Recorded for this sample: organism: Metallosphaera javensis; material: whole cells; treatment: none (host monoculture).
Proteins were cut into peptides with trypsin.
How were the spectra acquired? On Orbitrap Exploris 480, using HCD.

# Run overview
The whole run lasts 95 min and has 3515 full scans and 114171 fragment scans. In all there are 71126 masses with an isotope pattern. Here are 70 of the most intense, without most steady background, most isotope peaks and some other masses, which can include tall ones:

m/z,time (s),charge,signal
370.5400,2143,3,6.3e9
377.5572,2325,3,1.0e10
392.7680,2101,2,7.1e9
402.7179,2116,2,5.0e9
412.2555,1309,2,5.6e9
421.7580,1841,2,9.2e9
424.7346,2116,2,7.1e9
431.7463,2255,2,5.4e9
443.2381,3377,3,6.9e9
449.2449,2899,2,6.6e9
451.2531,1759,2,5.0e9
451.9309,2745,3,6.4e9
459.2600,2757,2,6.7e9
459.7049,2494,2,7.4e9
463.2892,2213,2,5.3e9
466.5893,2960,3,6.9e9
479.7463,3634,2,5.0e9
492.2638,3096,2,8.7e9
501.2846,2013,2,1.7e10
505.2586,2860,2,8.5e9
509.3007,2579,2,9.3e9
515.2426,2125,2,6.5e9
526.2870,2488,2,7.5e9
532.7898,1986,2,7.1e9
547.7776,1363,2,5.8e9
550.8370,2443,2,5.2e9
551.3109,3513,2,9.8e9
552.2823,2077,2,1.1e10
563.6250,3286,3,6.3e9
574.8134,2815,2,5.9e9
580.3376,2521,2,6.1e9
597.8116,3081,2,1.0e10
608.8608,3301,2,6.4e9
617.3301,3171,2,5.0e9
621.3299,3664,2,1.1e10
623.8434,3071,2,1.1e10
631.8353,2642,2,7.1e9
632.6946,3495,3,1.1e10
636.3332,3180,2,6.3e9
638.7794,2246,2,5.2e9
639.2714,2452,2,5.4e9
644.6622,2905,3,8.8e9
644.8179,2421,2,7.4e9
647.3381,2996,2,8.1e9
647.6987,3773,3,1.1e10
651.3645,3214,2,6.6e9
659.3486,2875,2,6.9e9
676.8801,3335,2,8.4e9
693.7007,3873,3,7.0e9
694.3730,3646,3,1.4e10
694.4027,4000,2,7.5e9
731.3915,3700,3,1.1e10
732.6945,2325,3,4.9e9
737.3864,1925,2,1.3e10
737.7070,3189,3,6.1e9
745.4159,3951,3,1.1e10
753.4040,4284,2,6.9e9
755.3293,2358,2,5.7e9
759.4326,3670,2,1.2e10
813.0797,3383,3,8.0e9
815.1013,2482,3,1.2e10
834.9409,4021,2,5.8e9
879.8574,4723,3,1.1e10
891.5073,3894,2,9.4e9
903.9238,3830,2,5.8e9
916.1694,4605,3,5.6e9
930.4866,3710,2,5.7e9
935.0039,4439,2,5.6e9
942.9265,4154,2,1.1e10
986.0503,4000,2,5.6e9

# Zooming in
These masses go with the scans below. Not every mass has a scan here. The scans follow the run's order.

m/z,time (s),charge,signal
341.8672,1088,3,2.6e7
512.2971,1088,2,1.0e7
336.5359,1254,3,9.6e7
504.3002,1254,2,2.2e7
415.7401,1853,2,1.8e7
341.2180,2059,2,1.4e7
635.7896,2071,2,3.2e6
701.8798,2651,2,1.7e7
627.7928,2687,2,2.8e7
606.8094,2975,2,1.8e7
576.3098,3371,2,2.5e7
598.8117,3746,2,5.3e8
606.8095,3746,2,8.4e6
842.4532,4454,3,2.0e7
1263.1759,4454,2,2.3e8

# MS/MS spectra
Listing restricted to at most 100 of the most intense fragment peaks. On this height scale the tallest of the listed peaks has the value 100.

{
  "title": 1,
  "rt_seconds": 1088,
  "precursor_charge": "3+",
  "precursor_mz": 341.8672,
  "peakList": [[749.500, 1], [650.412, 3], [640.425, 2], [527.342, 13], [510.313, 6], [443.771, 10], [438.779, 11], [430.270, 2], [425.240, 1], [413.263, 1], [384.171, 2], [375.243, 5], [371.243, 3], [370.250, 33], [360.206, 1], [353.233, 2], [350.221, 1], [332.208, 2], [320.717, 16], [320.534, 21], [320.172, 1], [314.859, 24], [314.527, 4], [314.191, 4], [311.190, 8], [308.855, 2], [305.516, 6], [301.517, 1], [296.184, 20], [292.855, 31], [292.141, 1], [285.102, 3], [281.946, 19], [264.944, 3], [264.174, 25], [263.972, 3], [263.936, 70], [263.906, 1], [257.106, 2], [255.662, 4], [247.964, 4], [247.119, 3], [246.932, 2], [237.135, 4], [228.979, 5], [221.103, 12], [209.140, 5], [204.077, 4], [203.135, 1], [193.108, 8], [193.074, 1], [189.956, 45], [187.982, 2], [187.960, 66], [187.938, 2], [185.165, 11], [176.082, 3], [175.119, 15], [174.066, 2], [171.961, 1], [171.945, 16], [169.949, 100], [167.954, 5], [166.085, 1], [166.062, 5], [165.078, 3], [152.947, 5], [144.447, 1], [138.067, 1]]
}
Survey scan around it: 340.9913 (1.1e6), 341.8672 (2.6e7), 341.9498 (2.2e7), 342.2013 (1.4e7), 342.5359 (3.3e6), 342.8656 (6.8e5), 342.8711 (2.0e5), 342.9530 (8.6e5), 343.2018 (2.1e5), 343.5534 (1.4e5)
Interpretation: M[Oxidation]HVIPVRR
Conf.: near certain, 99%
Ions assigned: [(370.250, "y6^2"), (292.855, "y7^3"), (264.174, "y4^2"), (320.534, "p-64^3"), (320.717, "y5^2"), (175.119, "y1"), (527.342, "y4"), (221.103, "b2-64"), (438.779, "y7^2"), (510.313, "y4-17"), (255.662, "y4-17^2"), (314.191, "y2-17"), (285.102, "b2"), (257.106, "a2"), (430.270, "y7-17^2"), (640.425, "y5"), (384.171, "b3"), (413.263, "y3-17"), (320.172, "b3-64"), (425.240, "b7^2")]

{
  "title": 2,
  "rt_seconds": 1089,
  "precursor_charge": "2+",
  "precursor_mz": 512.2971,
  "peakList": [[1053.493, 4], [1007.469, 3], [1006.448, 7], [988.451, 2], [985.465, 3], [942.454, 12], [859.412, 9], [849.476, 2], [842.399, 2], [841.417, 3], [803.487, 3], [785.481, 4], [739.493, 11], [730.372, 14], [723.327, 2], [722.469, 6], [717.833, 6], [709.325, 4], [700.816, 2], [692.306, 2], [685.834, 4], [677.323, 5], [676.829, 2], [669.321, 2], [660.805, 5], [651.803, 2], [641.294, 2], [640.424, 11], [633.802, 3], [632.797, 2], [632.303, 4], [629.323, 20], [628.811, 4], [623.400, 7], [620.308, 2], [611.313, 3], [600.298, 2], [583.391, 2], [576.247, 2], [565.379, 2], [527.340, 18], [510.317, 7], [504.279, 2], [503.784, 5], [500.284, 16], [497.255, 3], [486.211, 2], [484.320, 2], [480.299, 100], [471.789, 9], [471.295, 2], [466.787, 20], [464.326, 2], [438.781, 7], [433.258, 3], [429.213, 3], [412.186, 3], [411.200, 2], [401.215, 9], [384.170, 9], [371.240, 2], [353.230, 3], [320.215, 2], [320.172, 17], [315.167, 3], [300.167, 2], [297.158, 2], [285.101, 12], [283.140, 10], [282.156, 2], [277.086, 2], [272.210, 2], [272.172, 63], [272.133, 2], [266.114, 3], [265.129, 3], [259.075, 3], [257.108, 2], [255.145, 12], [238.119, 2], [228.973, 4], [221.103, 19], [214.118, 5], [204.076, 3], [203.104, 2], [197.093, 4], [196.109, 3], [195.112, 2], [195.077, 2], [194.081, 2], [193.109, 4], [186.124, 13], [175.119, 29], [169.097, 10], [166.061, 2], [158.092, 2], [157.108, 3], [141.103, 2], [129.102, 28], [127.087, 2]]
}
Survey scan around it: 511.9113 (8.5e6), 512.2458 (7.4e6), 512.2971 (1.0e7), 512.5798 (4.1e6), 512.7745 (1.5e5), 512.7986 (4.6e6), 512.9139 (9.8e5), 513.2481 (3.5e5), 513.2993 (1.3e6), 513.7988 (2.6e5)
The same neutral mass as scan 1, in a different charge state and at about the same time. Shared peaks include that scan's b2, b3, y1, y4, y5 and y7^2.
Interpretation: M[Oxidation]HVIPVRR
Conf.: near certain, 99%
Ions assigned: [(480.299, "p-64^2"), (175.119, "y1"), (221.103, "b2-64"), (527.340, "y4"), (320.172, "b3-64"), (285.101, "b2"), (739.493, "y6"), (640.424, "y5"), (384.170, "b3"), (510.317, "y4-17"), (438.781, "y7^2"), (623.400, "y5-17"), (722.469, "y6-17"), (503.784, "p-17^2"), (785.481, "b7-64"), (497.255, "b4"), (157.108, "y1-18"), (433.258, "b4-64"), (257.108, "a2"), (158.092, "y1-17"), (849.476, "b7")]

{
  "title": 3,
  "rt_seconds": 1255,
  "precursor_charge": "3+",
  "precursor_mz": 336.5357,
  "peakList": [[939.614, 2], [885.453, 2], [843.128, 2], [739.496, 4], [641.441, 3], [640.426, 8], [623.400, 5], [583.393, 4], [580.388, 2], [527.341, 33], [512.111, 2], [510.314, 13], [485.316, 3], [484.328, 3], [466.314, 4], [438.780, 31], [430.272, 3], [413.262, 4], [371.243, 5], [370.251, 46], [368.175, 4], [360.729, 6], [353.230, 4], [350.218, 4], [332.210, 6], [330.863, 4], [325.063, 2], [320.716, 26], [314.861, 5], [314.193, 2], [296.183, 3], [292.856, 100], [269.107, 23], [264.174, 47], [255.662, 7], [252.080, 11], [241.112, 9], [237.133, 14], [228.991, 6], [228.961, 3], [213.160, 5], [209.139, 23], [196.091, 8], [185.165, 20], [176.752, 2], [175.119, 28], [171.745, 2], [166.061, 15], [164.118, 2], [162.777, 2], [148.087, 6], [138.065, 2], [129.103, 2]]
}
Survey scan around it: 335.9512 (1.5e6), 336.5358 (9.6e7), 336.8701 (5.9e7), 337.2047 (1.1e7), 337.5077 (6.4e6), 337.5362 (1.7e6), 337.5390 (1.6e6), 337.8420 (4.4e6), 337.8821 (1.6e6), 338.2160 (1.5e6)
Against scan 2, this peptide measures about 15.99 Da lighter. The peaks in common include scan 2's y1, y4, y5, y6 and y7^2. Shifted by that mass: scan 2's b2 to 269.107, b3 to 368.175.
Interpretation: MHVIPVRR
Conf.: near certain, 99%
Ions assigned: [(292.856, "y7^3"), (264.174, "y4^2"), (370.251, "y6^2"), (527.341, "y4"), (438.780, "y7^2"), (175.119, "y1"), (320.716, "y5^2"), (269.107, "b2"), (209.139, "HV-28 internal"), (185.165, "VI-28 internal"), (237.133, "HV internal"), (510.314, "y4-17"), (241.112, "a2"), (640.426, "y5"), (255.662, "y4-17^2"), (213.160, "VI internal"), (623.400, "y5-17"), (330.863, "p-17^3"), (350.218, "HVI internal"), (353.230, "PVR internal"), (368.175, "b3"), (466.314, "IPVR internal"), (739.496, "y6"), (413.262, "y3-17"), (314.193, "y2-17")]

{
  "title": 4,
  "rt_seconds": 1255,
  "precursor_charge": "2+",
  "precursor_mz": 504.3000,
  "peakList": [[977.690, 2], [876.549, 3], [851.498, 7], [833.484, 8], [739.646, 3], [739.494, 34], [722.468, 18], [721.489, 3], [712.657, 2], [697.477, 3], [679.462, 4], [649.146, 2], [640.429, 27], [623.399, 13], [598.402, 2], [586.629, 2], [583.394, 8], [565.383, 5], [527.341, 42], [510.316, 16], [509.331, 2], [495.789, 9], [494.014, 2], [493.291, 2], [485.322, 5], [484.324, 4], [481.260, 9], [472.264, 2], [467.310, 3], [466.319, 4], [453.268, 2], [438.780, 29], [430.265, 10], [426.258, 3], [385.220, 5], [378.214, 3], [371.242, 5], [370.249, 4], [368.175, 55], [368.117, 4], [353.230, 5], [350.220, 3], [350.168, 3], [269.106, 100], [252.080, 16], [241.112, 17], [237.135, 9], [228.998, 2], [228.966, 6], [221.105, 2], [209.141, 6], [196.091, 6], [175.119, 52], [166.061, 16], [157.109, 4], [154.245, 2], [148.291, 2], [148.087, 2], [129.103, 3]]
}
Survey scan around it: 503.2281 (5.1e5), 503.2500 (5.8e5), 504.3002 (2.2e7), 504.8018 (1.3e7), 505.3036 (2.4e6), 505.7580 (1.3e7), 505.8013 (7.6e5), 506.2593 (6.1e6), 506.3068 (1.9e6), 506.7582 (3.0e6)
The same neutral mass as scan 3, at another charge and at about the same time. The peaks in common include that scan's b2, b3, y1, y4, y5, y6, y6^2 and y7^2.
Interpretation: MHVIPVRR
Conf.: near certain, 98%
Ions assigned: [(269.106, "b2"), (368.175, "b3"), (175.119, "y1"), (527.341, "y4"), (739.494, "y6"), (438.780, "y7^2"), (640.429, "y5"), (722.468, "y6-17"), (241.112, "a2"), (510.316, "y4-17"), (623.399, "y5-17"), (430.265, "y7-17^2"), (495.789, "p-17^2"), (481.260, "b4"), (237.135, "HV internal"), (833.484, "b7"), (209.141, "HV-28 internal"), (353.230, "PVR internal"), (370.249, "y6^2"), (157.109, "y1-18"), (350.220, "HVI internal"), (876.549, "y7"), (350.168, "b3-18"), (509.331, "y4-18")]

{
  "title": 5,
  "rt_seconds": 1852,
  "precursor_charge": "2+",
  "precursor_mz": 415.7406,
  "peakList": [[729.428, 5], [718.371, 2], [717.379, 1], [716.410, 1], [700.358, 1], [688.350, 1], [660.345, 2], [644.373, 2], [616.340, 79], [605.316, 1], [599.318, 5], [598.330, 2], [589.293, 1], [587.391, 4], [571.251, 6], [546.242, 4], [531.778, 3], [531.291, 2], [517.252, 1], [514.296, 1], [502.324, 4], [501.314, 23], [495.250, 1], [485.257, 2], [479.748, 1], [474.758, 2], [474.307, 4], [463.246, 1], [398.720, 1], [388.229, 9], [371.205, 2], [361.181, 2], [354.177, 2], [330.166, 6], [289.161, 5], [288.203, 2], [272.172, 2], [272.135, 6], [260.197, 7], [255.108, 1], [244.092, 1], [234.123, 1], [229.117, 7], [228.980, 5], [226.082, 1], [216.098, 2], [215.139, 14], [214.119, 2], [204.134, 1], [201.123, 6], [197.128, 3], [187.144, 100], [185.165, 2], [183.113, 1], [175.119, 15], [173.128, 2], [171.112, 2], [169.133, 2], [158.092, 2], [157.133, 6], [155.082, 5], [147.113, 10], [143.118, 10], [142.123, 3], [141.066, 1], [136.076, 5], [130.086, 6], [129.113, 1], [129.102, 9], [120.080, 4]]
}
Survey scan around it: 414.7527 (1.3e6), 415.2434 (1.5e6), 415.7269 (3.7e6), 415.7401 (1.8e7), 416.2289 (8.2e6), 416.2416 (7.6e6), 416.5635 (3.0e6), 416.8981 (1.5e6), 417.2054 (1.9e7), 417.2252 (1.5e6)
Interpretation: TLDLVNR
Conf.: near certain, 99%
Ions assigned: [(187.144, "a2"), (616.340, "y5"), (501.314, "y4"), (175.119, "y1"), (215.139, "b2"), (388.229, "y3"), (229.117, "LD internal"), (272.135, "y2-17"), (201.123, "LD-28 internal"), (330.166, "b3"), (729.428, "y6"), (289.161, "y2"), (599.318, "y5-17"), (197.128, "b2-18"), (158.092, "y1-17"), (598.330, "y5-18"), (371.205, "y3-17"), (214.119, "VN internal"), (129.113, "immonium R")]

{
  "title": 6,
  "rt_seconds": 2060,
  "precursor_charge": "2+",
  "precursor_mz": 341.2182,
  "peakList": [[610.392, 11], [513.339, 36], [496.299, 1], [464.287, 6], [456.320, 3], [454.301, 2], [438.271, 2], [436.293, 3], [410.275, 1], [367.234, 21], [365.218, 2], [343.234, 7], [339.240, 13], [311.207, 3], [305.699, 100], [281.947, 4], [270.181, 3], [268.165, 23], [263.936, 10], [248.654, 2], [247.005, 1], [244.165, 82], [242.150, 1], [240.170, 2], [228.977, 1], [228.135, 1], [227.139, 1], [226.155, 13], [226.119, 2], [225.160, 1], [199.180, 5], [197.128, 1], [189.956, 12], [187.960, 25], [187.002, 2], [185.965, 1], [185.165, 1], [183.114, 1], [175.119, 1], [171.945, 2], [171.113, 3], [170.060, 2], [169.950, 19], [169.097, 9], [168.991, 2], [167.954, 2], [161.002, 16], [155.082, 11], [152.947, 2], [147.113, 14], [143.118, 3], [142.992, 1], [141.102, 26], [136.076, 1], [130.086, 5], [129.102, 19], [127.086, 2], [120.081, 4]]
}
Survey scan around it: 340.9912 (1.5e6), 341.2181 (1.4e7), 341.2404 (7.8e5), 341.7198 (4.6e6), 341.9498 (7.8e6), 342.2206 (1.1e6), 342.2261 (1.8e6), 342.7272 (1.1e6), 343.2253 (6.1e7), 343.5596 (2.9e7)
Interpretation: none found

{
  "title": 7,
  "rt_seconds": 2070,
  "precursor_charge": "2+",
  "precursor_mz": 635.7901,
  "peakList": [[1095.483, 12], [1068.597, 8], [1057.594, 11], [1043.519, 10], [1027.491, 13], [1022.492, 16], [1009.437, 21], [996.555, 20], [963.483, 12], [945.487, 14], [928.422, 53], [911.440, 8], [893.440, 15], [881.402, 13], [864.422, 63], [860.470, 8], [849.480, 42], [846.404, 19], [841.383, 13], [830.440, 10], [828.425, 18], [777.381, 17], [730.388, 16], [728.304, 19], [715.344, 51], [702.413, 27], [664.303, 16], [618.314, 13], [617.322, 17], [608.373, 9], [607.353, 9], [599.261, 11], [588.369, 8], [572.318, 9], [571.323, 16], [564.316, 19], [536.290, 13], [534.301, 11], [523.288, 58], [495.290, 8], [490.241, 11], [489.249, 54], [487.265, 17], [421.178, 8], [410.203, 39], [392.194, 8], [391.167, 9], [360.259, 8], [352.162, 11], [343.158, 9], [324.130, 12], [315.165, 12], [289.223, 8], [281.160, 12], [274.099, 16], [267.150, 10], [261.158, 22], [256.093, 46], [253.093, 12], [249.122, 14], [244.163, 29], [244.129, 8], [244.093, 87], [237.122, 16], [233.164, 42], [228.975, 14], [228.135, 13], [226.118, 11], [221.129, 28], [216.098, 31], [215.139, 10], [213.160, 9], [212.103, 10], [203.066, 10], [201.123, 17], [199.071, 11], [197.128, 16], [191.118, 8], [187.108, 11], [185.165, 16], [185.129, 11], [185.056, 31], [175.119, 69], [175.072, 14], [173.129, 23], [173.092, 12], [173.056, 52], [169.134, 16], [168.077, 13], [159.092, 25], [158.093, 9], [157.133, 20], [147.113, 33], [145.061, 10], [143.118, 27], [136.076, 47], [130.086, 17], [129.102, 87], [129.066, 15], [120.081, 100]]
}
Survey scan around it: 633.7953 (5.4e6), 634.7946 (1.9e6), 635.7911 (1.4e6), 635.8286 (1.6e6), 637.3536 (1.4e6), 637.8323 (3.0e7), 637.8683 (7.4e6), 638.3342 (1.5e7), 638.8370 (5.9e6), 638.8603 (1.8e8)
Interpretation: DGAVSLEM[Oxidation]NYR
Conf.: near certain, 99%
Ions assigned: [(244.093, "b3"), (175.119, "y1"), (864.422, "y7-64"), (928.422, "y7"), (173.056, "b2"), (136.076, "immonium Y"), (216.098, "a3"), (728.304, "y5"), (664.303, "y5-64"), (841.383, "y6"), (1027.491, "y8"), (228.135, "GAV internal"), (963.483, "y8-64"), (315.165, "a4"), (599.261, "y4"), (145.061, "a2"), (158.093, "y1-17"), (343.158, "b4")]

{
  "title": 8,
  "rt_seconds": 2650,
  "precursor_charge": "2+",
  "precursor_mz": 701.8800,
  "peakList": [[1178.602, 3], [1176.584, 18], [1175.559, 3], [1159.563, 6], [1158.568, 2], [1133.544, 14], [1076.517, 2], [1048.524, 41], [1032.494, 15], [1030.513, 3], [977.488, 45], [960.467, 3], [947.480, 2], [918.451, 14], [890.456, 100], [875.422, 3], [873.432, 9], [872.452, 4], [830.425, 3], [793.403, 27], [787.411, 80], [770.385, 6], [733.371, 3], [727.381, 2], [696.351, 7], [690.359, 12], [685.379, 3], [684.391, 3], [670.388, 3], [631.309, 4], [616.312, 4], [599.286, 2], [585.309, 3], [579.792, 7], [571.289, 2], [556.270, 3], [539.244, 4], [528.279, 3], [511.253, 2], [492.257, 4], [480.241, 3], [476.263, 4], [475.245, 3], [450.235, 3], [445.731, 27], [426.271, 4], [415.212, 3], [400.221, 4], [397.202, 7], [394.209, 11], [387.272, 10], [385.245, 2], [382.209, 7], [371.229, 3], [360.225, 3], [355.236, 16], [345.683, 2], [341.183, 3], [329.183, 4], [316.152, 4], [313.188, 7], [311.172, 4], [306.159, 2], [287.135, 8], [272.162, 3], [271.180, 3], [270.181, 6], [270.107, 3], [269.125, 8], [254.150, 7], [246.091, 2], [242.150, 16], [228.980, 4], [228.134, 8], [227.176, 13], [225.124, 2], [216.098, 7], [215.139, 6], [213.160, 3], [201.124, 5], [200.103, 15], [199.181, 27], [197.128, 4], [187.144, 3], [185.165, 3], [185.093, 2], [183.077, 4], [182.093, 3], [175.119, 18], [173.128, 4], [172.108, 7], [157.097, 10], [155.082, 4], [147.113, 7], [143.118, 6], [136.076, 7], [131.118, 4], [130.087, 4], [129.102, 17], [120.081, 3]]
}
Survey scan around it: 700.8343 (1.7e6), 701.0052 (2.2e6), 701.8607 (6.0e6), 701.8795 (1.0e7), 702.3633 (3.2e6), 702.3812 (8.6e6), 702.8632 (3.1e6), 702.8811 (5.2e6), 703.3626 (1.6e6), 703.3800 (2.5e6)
Interpretation: ILQASPPGYAVMR
Conf.: near certain, 99%
Ions assigned: [(890.456, "y8"), (977.488, "y9"), (1048.524, "y10"), (445.731, "y8^2"), (199.181, "a2"), (793.403, "y7"), (1176.584, "y11"), (175.119, "y1"), (242.150, "LQ internal"), (355.236, "b3"), (200.103, "QA internal"), (227.176, "b2"), (157.097, "SP-28 internal"), (873.432, "y8-17"), (269.125, "QAS-18 internal"), (287.135, "QAS internal"), (136.076, "immonium Y"), (397.202, "y7^2"), (579.792, "y11-18^2"), (313.188, "LQA internal"), (172.108, "QA-28 internal"), (696.351, "y6"), (1159.563, "y11-17"), (155.082, "PG internal"), (426.271, "b4"), (400.221, "LQAS internal"), (476.263, "y4"), (1030.513, "y10-18"), (960.467, "y9-17"), (480.241, "y9-18^2"), (1158.568, "y11-18"), (185.093, "SP internal"), (306.159, "y2")]

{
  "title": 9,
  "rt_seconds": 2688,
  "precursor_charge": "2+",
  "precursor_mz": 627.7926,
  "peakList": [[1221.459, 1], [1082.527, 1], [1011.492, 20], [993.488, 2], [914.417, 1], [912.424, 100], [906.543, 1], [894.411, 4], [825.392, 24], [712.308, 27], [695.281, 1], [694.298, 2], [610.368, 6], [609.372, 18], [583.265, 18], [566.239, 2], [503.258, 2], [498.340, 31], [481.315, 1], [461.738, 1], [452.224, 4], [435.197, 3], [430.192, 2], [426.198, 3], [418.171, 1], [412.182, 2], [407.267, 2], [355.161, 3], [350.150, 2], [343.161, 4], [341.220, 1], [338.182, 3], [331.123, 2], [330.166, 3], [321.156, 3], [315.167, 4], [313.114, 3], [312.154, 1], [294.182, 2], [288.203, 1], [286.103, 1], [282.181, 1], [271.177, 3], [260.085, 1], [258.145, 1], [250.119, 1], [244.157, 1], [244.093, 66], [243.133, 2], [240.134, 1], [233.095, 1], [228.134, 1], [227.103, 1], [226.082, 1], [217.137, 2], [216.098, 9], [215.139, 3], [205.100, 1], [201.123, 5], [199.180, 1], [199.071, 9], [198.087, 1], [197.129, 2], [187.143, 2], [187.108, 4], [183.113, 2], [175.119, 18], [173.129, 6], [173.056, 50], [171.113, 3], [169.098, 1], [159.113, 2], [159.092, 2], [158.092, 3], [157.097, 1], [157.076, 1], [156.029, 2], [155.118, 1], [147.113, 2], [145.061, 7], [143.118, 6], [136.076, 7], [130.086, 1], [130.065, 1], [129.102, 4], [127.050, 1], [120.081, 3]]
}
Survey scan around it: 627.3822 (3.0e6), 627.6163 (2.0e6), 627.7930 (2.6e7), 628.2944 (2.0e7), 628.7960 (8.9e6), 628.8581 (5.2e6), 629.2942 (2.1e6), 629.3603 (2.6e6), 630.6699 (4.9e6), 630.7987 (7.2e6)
Against scan 7, this peptide measures about 16.00 Da lighter. The peaks in common include scan 7's b2, b3, b4 and y1. Moved by the same mass: scan 7's y4 to 583.265, y5 to 712.308, y6 to 825.392, y7 to 912.424, y8 to 1011.492.
Interpretation: DGAVSLEMNYR
Conf.: near certain, 99%
Ions assigned: [(912.424, "y7"), (244.093, "b3"), (173.056, "b2"), (712.308, "y5"), (825.392, "y6"), (1011.492, "y8"), (175.119, "y1"), (583.265, "y4"), (216.098, "a3"), (145.061, "a2"), (136.076, "immonium Y"), (143.118, "AV-28 internal"), (173.129, "SL-28 internal"), (201.123, "SL internal"), (452.224, "y3"), (343.161, "b4"), (315.167, "a4"), (187.108, "VS internal"), (894.411, "y7-18"), (338.182, "y2"), (435.197, "y3-17"), (321.156, "y2-17"), (158.092, "y1-17"), (330.166, "SLE internal"), (215.139, "LE-28 internal"), (171.113, "AV internal"), (159.113, "VS-28 internal"), (694.298, "y5-18"), (183.113, "SL-18 internal"), (243.133, "LE internal"), (412.182, "b5-18"), (430.192, "b5"), (566.239, "y4-17"), (993.488, "y8-18"), (312.154, "SLE-18 internal"), (695.281, "y5-17"), (226.082, "b3-18"), (228.134, "GAV internal"), (1082.527, "y9"), (258.145, "AVS internal"), (169.098, "VS-18 internal"), (240.134, "AVS-18 internal")]

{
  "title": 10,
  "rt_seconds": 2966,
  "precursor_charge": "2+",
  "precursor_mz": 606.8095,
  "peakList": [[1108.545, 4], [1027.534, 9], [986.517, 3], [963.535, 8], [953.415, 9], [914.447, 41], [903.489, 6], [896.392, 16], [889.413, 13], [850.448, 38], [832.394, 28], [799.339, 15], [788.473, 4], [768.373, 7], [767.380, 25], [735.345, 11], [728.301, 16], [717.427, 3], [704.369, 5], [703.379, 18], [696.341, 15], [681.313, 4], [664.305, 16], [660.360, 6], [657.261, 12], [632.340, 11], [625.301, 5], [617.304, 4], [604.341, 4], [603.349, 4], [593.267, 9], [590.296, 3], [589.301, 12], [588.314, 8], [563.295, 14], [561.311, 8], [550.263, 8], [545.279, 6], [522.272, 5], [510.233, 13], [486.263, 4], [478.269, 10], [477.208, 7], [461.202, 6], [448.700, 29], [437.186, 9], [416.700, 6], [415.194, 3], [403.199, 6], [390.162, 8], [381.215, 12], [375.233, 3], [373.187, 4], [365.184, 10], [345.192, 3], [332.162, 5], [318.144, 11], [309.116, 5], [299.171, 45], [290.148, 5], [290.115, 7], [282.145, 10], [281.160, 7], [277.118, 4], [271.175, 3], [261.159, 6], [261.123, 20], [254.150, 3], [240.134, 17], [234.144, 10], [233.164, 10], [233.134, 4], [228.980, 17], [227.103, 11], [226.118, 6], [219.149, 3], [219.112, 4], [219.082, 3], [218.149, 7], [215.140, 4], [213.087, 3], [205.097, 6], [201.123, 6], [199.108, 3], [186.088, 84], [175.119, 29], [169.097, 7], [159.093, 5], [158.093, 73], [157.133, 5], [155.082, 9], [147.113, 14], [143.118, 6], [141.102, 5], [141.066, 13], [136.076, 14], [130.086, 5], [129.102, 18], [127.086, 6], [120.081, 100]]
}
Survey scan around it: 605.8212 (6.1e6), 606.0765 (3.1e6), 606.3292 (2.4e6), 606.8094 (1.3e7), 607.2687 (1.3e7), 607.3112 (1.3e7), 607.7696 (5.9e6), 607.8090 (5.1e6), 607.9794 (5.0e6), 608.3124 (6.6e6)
Interpretation: NAIFAAM[Oxidation]LMSK
Conf.: near certain, 99%
Ions assigned: [(120.081, "immonium F"), (186.088, "b2"), (158.093, "a2"), (299.171, "b3"), (914.447, "y8"), (850.448, "y8-64"), (767.380, "y7"), (129.102, "y1-18"), (703.379, "y7-64"), (696.341, "y6"), (147.113, "y1"), (632.340, "y6-64"), (735.345, "b7"), (365.184, "y3"), (233.164, "IF-28 internal"), (282.145, "b3-17"), (478.269, "y4"), (234.144, "y2"), (1027.534, "y9"), (437.186, "FAAM[Oxidation] internal"), (588.314, "b6"), (963.535, "y9-64"), (281.160, "b3-18"), (290.115, "AAM[Oxidation] internal"), (261.159, "IF internal"), (403.199, "AAM[Oxidation]L internal"), (290.148, "FAA internal"), (625.301, "y5"), (130.086, "y1-17"), (332.162, "AM[Oxidation]L internal"), (219.112, "FA internal"), (271.175, "a3"), (219.082, "AM[Oxidation] internal")]

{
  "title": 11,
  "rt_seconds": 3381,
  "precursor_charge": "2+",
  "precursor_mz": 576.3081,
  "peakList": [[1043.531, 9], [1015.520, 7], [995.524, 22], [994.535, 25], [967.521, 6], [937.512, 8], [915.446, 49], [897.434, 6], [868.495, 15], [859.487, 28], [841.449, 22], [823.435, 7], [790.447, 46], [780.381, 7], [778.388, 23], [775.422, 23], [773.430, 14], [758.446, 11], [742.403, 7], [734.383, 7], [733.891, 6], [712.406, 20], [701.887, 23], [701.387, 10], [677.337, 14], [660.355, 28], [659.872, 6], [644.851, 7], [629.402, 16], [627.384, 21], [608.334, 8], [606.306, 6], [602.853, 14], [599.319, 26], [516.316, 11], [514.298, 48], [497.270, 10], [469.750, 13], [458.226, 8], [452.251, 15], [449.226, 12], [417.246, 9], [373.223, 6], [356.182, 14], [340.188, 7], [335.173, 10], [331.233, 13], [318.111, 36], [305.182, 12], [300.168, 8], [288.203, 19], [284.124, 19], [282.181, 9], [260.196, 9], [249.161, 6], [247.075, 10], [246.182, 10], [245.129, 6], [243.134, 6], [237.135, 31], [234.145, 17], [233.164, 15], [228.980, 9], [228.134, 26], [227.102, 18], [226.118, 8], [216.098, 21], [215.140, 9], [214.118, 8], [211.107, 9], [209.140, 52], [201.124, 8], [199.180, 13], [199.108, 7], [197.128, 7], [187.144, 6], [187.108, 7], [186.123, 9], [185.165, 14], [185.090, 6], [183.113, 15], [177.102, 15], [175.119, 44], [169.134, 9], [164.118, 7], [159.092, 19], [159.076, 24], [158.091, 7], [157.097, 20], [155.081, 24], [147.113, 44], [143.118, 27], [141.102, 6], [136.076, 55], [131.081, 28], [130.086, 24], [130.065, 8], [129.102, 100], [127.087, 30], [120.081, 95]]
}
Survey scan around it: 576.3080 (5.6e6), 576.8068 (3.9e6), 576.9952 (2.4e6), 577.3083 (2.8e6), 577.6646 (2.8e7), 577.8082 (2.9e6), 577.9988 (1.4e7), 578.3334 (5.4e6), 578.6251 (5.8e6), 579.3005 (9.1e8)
Interpretation: GVGPEIFFASK
Conf.: near certain, 99%
Ions assigned: [(129.102, "a2"), (120.081, "immonium F"), (147.113, "y1"), (599.319, "y5"), (130.086, "y1-17"), (995.524, "y9"), (841.449, "y7"), (712.406, "y6"), (157.097, "b2"), (284.124, "GPE internal"), (234.145, "y2"), (452.251, "y4"), (469.750, "y8^2"), (305.182, "y3"), (186.123, "a3"), (214.118, "b3"), (300.168, "y5^2"), (340.188, "PEI internal"), (823.435, "y7-18")]

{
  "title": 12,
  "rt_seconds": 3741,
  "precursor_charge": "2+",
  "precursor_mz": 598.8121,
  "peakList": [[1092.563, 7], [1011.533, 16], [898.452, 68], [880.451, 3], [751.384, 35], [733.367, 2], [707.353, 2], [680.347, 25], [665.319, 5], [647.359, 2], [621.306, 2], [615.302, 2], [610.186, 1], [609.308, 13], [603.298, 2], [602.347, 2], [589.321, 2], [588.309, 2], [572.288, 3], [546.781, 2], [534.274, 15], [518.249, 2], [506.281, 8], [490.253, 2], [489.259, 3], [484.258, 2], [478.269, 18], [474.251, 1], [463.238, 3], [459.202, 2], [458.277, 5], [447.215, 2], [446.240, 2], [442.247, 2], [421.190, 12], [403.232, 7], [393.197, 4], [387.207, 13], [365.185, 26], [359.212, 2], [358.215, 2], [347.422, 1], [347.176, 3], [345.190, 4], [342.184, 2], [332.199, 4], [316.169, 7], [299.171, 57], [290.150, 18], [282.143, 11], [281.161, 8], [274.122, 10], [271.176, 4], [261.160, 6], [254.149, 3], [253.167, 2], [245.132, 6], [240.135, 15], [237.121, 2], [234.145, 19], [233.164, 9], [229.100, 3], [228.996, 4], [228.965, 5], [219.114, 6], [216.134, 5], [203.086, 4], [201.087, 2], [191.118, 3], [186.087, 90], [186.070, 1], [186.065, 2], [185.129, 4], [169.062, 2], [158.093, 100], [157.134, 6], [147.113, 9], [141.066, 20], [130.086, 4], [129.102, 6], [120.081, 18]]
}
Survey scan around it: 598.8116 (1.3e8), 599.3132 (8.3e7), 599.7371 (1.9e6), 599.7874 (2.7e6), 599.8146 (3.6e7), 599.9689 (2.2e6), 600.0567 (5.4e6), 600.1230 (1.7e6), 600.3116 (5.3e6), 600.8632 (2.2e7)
Against scan 10, this peptide measures about 15.99 Da lighter. The peaks in common include scan 10's b2, b3, b6, y1, y2, y3 and y4. Moved by the same mass: scan 10's y5 to 609.308, y6 to 680.347, y7 to 751.384, y8 to 898.452, y9 to 1011.533.
Interpretation: NAIFAAMLMSK
Conf.: near certain, 99%
Ions assigned: [(158.093, "a2"), (186.087, "b2"), (898.452, "y8"), (299.171, "b3"), (751.384, "y7"), (365.185, "y3"), (680.347, "y6"), (234.145, "y2"), (478.269, "y4"), (120.081, "immonium F"), (290.150, "FAA internal"), (1011.533, "y9"), (609.308, "y5"), (387.207, "AAML internal"), (421.190, "FAAM internal"), (282.143, "b3-17"), (274.122, "AAM internal"), (147.113, "y1"), (233.164, "IF-28 internal"), (281.161, "b3-18"), (316.169, "AML internal"), (403.232, "AIFA internal"), (157.134, "AI-28 internal"), (245.132, "ML internal"), (219.114, "FA internal"), (261.160, "IF internal"), (129.102, "y1-18"), (216.134, "y2-18"), (332.199, "AIF internal"), (271.176, "a3"), (203.086, "AM internal"), (130.086, "y1-17"), (185.129, "AI internal"), (191.118, "FA-28 internal"), (347.176, "y3-18"), (446.240, "b4"), (733.367, "y7-18"), (169.062, "b2-17"), (588.309, "b6")]

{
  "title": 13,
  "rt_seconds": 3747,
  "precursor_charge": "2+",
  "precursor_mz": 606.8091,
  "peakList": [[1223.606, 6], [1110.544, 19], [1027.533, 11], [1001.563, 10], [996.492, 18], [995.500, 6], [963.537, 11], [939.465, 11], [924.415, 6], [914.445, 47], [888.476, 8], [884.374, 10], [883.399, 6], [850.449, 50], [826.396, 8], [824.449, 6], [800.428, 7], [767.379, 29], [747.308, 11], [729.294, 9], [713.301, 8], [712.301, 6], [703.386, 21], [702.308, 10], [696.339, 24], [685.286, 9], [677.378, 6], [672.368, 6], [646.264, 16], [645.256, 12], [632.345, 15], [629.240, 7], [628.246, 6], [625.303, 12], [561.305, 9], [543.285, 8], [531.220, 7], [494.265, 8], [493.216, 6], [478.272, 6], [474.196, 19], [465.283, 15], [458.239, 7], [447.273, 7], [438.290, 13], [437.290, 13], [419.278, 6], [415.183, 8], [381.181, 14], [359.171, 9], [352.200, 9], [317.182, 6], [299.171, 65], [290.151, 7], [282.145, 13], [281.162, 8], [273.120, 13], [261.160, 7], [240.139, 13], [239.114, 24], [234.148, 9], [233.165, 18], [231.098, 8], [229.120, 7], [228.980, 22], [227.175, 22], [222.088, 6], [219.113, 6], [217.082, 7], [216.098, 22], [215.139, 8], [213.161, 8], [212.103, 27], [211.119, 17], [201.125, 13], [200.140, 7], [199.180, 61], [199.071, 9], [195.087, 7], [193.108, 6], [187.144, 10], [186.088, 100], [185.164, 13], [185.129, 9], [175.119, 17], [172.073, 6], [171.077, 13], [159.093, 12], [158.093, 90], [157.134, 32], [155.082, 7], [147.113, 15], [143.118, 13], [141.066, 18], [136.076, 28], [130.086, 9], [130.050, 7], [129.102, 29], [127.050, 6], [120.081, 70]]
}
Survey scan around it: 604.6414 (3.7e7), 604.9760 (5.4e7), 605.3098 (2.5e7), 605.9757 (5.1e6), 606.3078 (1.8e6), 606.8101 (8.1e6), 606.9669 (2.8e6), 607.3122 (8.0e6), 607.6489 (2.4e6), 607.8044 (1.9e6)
Same precursor as scan 10, but 13 min later. A modification may sit on another residue here, which would move the fragments between the two sites. Recurring here: that scan's b3, y1, y2, y5, y6, y7, y8 and y9.
Interpretation: NAIFAAMLM[Oxidation]SK
Conf.: near certain, 98%
Ions assigned: [(186.088, "b2"), (158.093, "a2"), (120.081, "immonium F"), (299.171, "b3"), (850.449, "y8-64"), (914.445, "y8"), (129.102, "y1-18"), (767.379, "y7"), (696.339, "y6"), (703.386, "y7-64"), (147.113, "y1"), (632.345, "y6-64"), (381.181, "y3"), (282.145, "b3-17"), (625.303, "y5"), (1027.533, "y9"), (963.537, "y9-64"), (561.305, "y5-64"), (234.148, "y2"), (130.086, "y1-17"), (281.162, "b3-18"), (494.265, "y4"), (290.151, "FAA internal"), (317.182, "y3-64")]

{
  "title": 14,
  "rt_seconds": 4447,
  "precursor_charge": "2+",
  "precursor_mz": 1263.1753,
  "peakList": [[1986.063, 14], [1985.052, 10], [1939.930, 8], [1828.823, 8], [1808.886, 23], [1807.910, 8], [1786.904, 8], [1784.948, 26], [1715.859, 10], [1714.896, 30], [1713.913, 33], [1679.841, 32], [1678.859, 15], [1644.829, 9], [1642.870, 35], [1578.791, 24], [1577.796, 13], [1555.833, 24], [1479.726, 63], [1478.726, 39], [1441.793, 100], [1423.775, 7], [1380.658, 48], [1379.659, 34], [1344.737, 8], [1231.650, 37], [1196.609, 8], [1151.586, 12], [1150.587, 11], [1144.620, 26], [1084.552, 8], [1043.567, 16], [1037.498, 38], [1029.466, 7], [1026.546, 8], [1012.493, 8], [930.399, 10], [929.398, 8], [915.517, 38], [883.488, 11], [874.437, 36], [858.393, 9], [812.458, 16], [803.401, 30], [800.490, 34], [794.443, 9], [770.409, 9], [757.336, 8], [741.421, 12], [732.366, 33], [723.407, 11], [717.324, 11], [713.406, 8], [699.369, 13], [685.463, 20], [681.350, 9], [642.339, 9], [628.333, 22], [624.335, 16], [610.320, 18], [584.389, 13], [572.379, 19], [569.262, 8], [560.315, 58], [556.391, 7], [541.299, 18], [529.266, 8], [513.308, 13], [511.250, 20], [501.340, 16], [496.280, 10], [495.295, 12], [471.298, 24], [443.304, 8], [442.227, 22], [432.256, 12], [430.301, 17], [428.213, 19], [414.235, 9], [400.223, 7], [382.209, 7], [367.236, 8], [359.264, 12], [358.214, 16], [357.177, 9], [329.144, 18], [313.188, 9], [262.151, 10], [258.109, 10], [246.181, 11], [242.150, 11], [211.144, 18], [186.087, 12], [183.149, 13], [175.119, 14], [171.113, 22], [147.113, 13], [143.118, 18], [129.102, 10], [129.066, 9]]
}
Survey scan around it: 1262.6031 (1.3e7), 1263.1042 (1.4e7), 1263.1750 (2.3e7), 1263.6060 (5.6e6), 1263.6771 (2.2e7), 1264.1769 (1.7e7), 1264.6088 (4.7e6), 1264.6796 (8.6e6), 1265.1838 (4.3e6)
Interpretation: LAGAEVSLAASNPLSTQDDIAAALVK
Conf.: near certain, 99%
Ions assigned: [(1441.793, "y14"), (915.517, "y9"), (1231.650, "y12"), (1642.870, "y16"), (800.490, "y8"), (1713.913, "y17"), (1144.620, "y11"), (1784.948, "y18"), (1555.833, "y15"), (628.333, "b7"), (442.227, "b5"), (685.463, "y7"), (572.379, "y6"), (610.320, "b7-18"), (541.299, "b6"), (329.144, "AGAE internal"), (430.301, "y4"), (1043.567, "y10"), (812.458, "b9"), (501.340, "y5"), (1986.063, "y20 13C"), (147.113, "y1"), (359.264, "y3"), (741.421, "b8"), (246.181, "y2"), (242.150, "b3"), (883.488, "b10"), (723.407, "b8-18"), (258.109, "GAE internal"), (129.102, "y1-18"), (1985.052, "y20"), (794.443, "b9-18"), (414.235, "a5"), (357.177, "GAEV internal"), (313.188, "b4"), (1084.552, "b12"), (1344.737, "y13"), (1026.546, "y10-17"), (1423.775, "y14-18")]

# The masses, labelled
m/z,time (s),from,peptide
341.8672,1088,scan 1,M[Oxidation]HVIPVRR
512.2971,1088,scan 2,M[Oxidation]HVIPVRR
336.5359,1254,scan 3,MHVIPVRR
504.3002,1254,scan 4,MHVIPVRR
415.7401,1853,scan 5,TLDLVNR
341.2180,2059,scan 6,unknown
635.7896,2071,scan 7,DGAVSLEM[Oxidation]NYR
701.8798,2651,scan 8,ILQASPPGYAVMR
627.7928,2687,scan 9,DGAVSLEMNYR
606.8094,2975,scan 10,NAIFAAM[Oxidation]LMSK
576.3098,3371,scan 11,GVGPEIFFASK
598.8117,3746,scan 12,NAIFAAMLMSK
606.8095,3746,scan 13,NAIFAAMLM[Oxidation]SK
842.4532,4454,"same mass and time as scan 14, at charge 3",LAGAEVSLAASNPLSTQDDIAAALVK
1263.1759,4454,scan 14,LAGAEVSLAASNPLSTQDDIAAALVK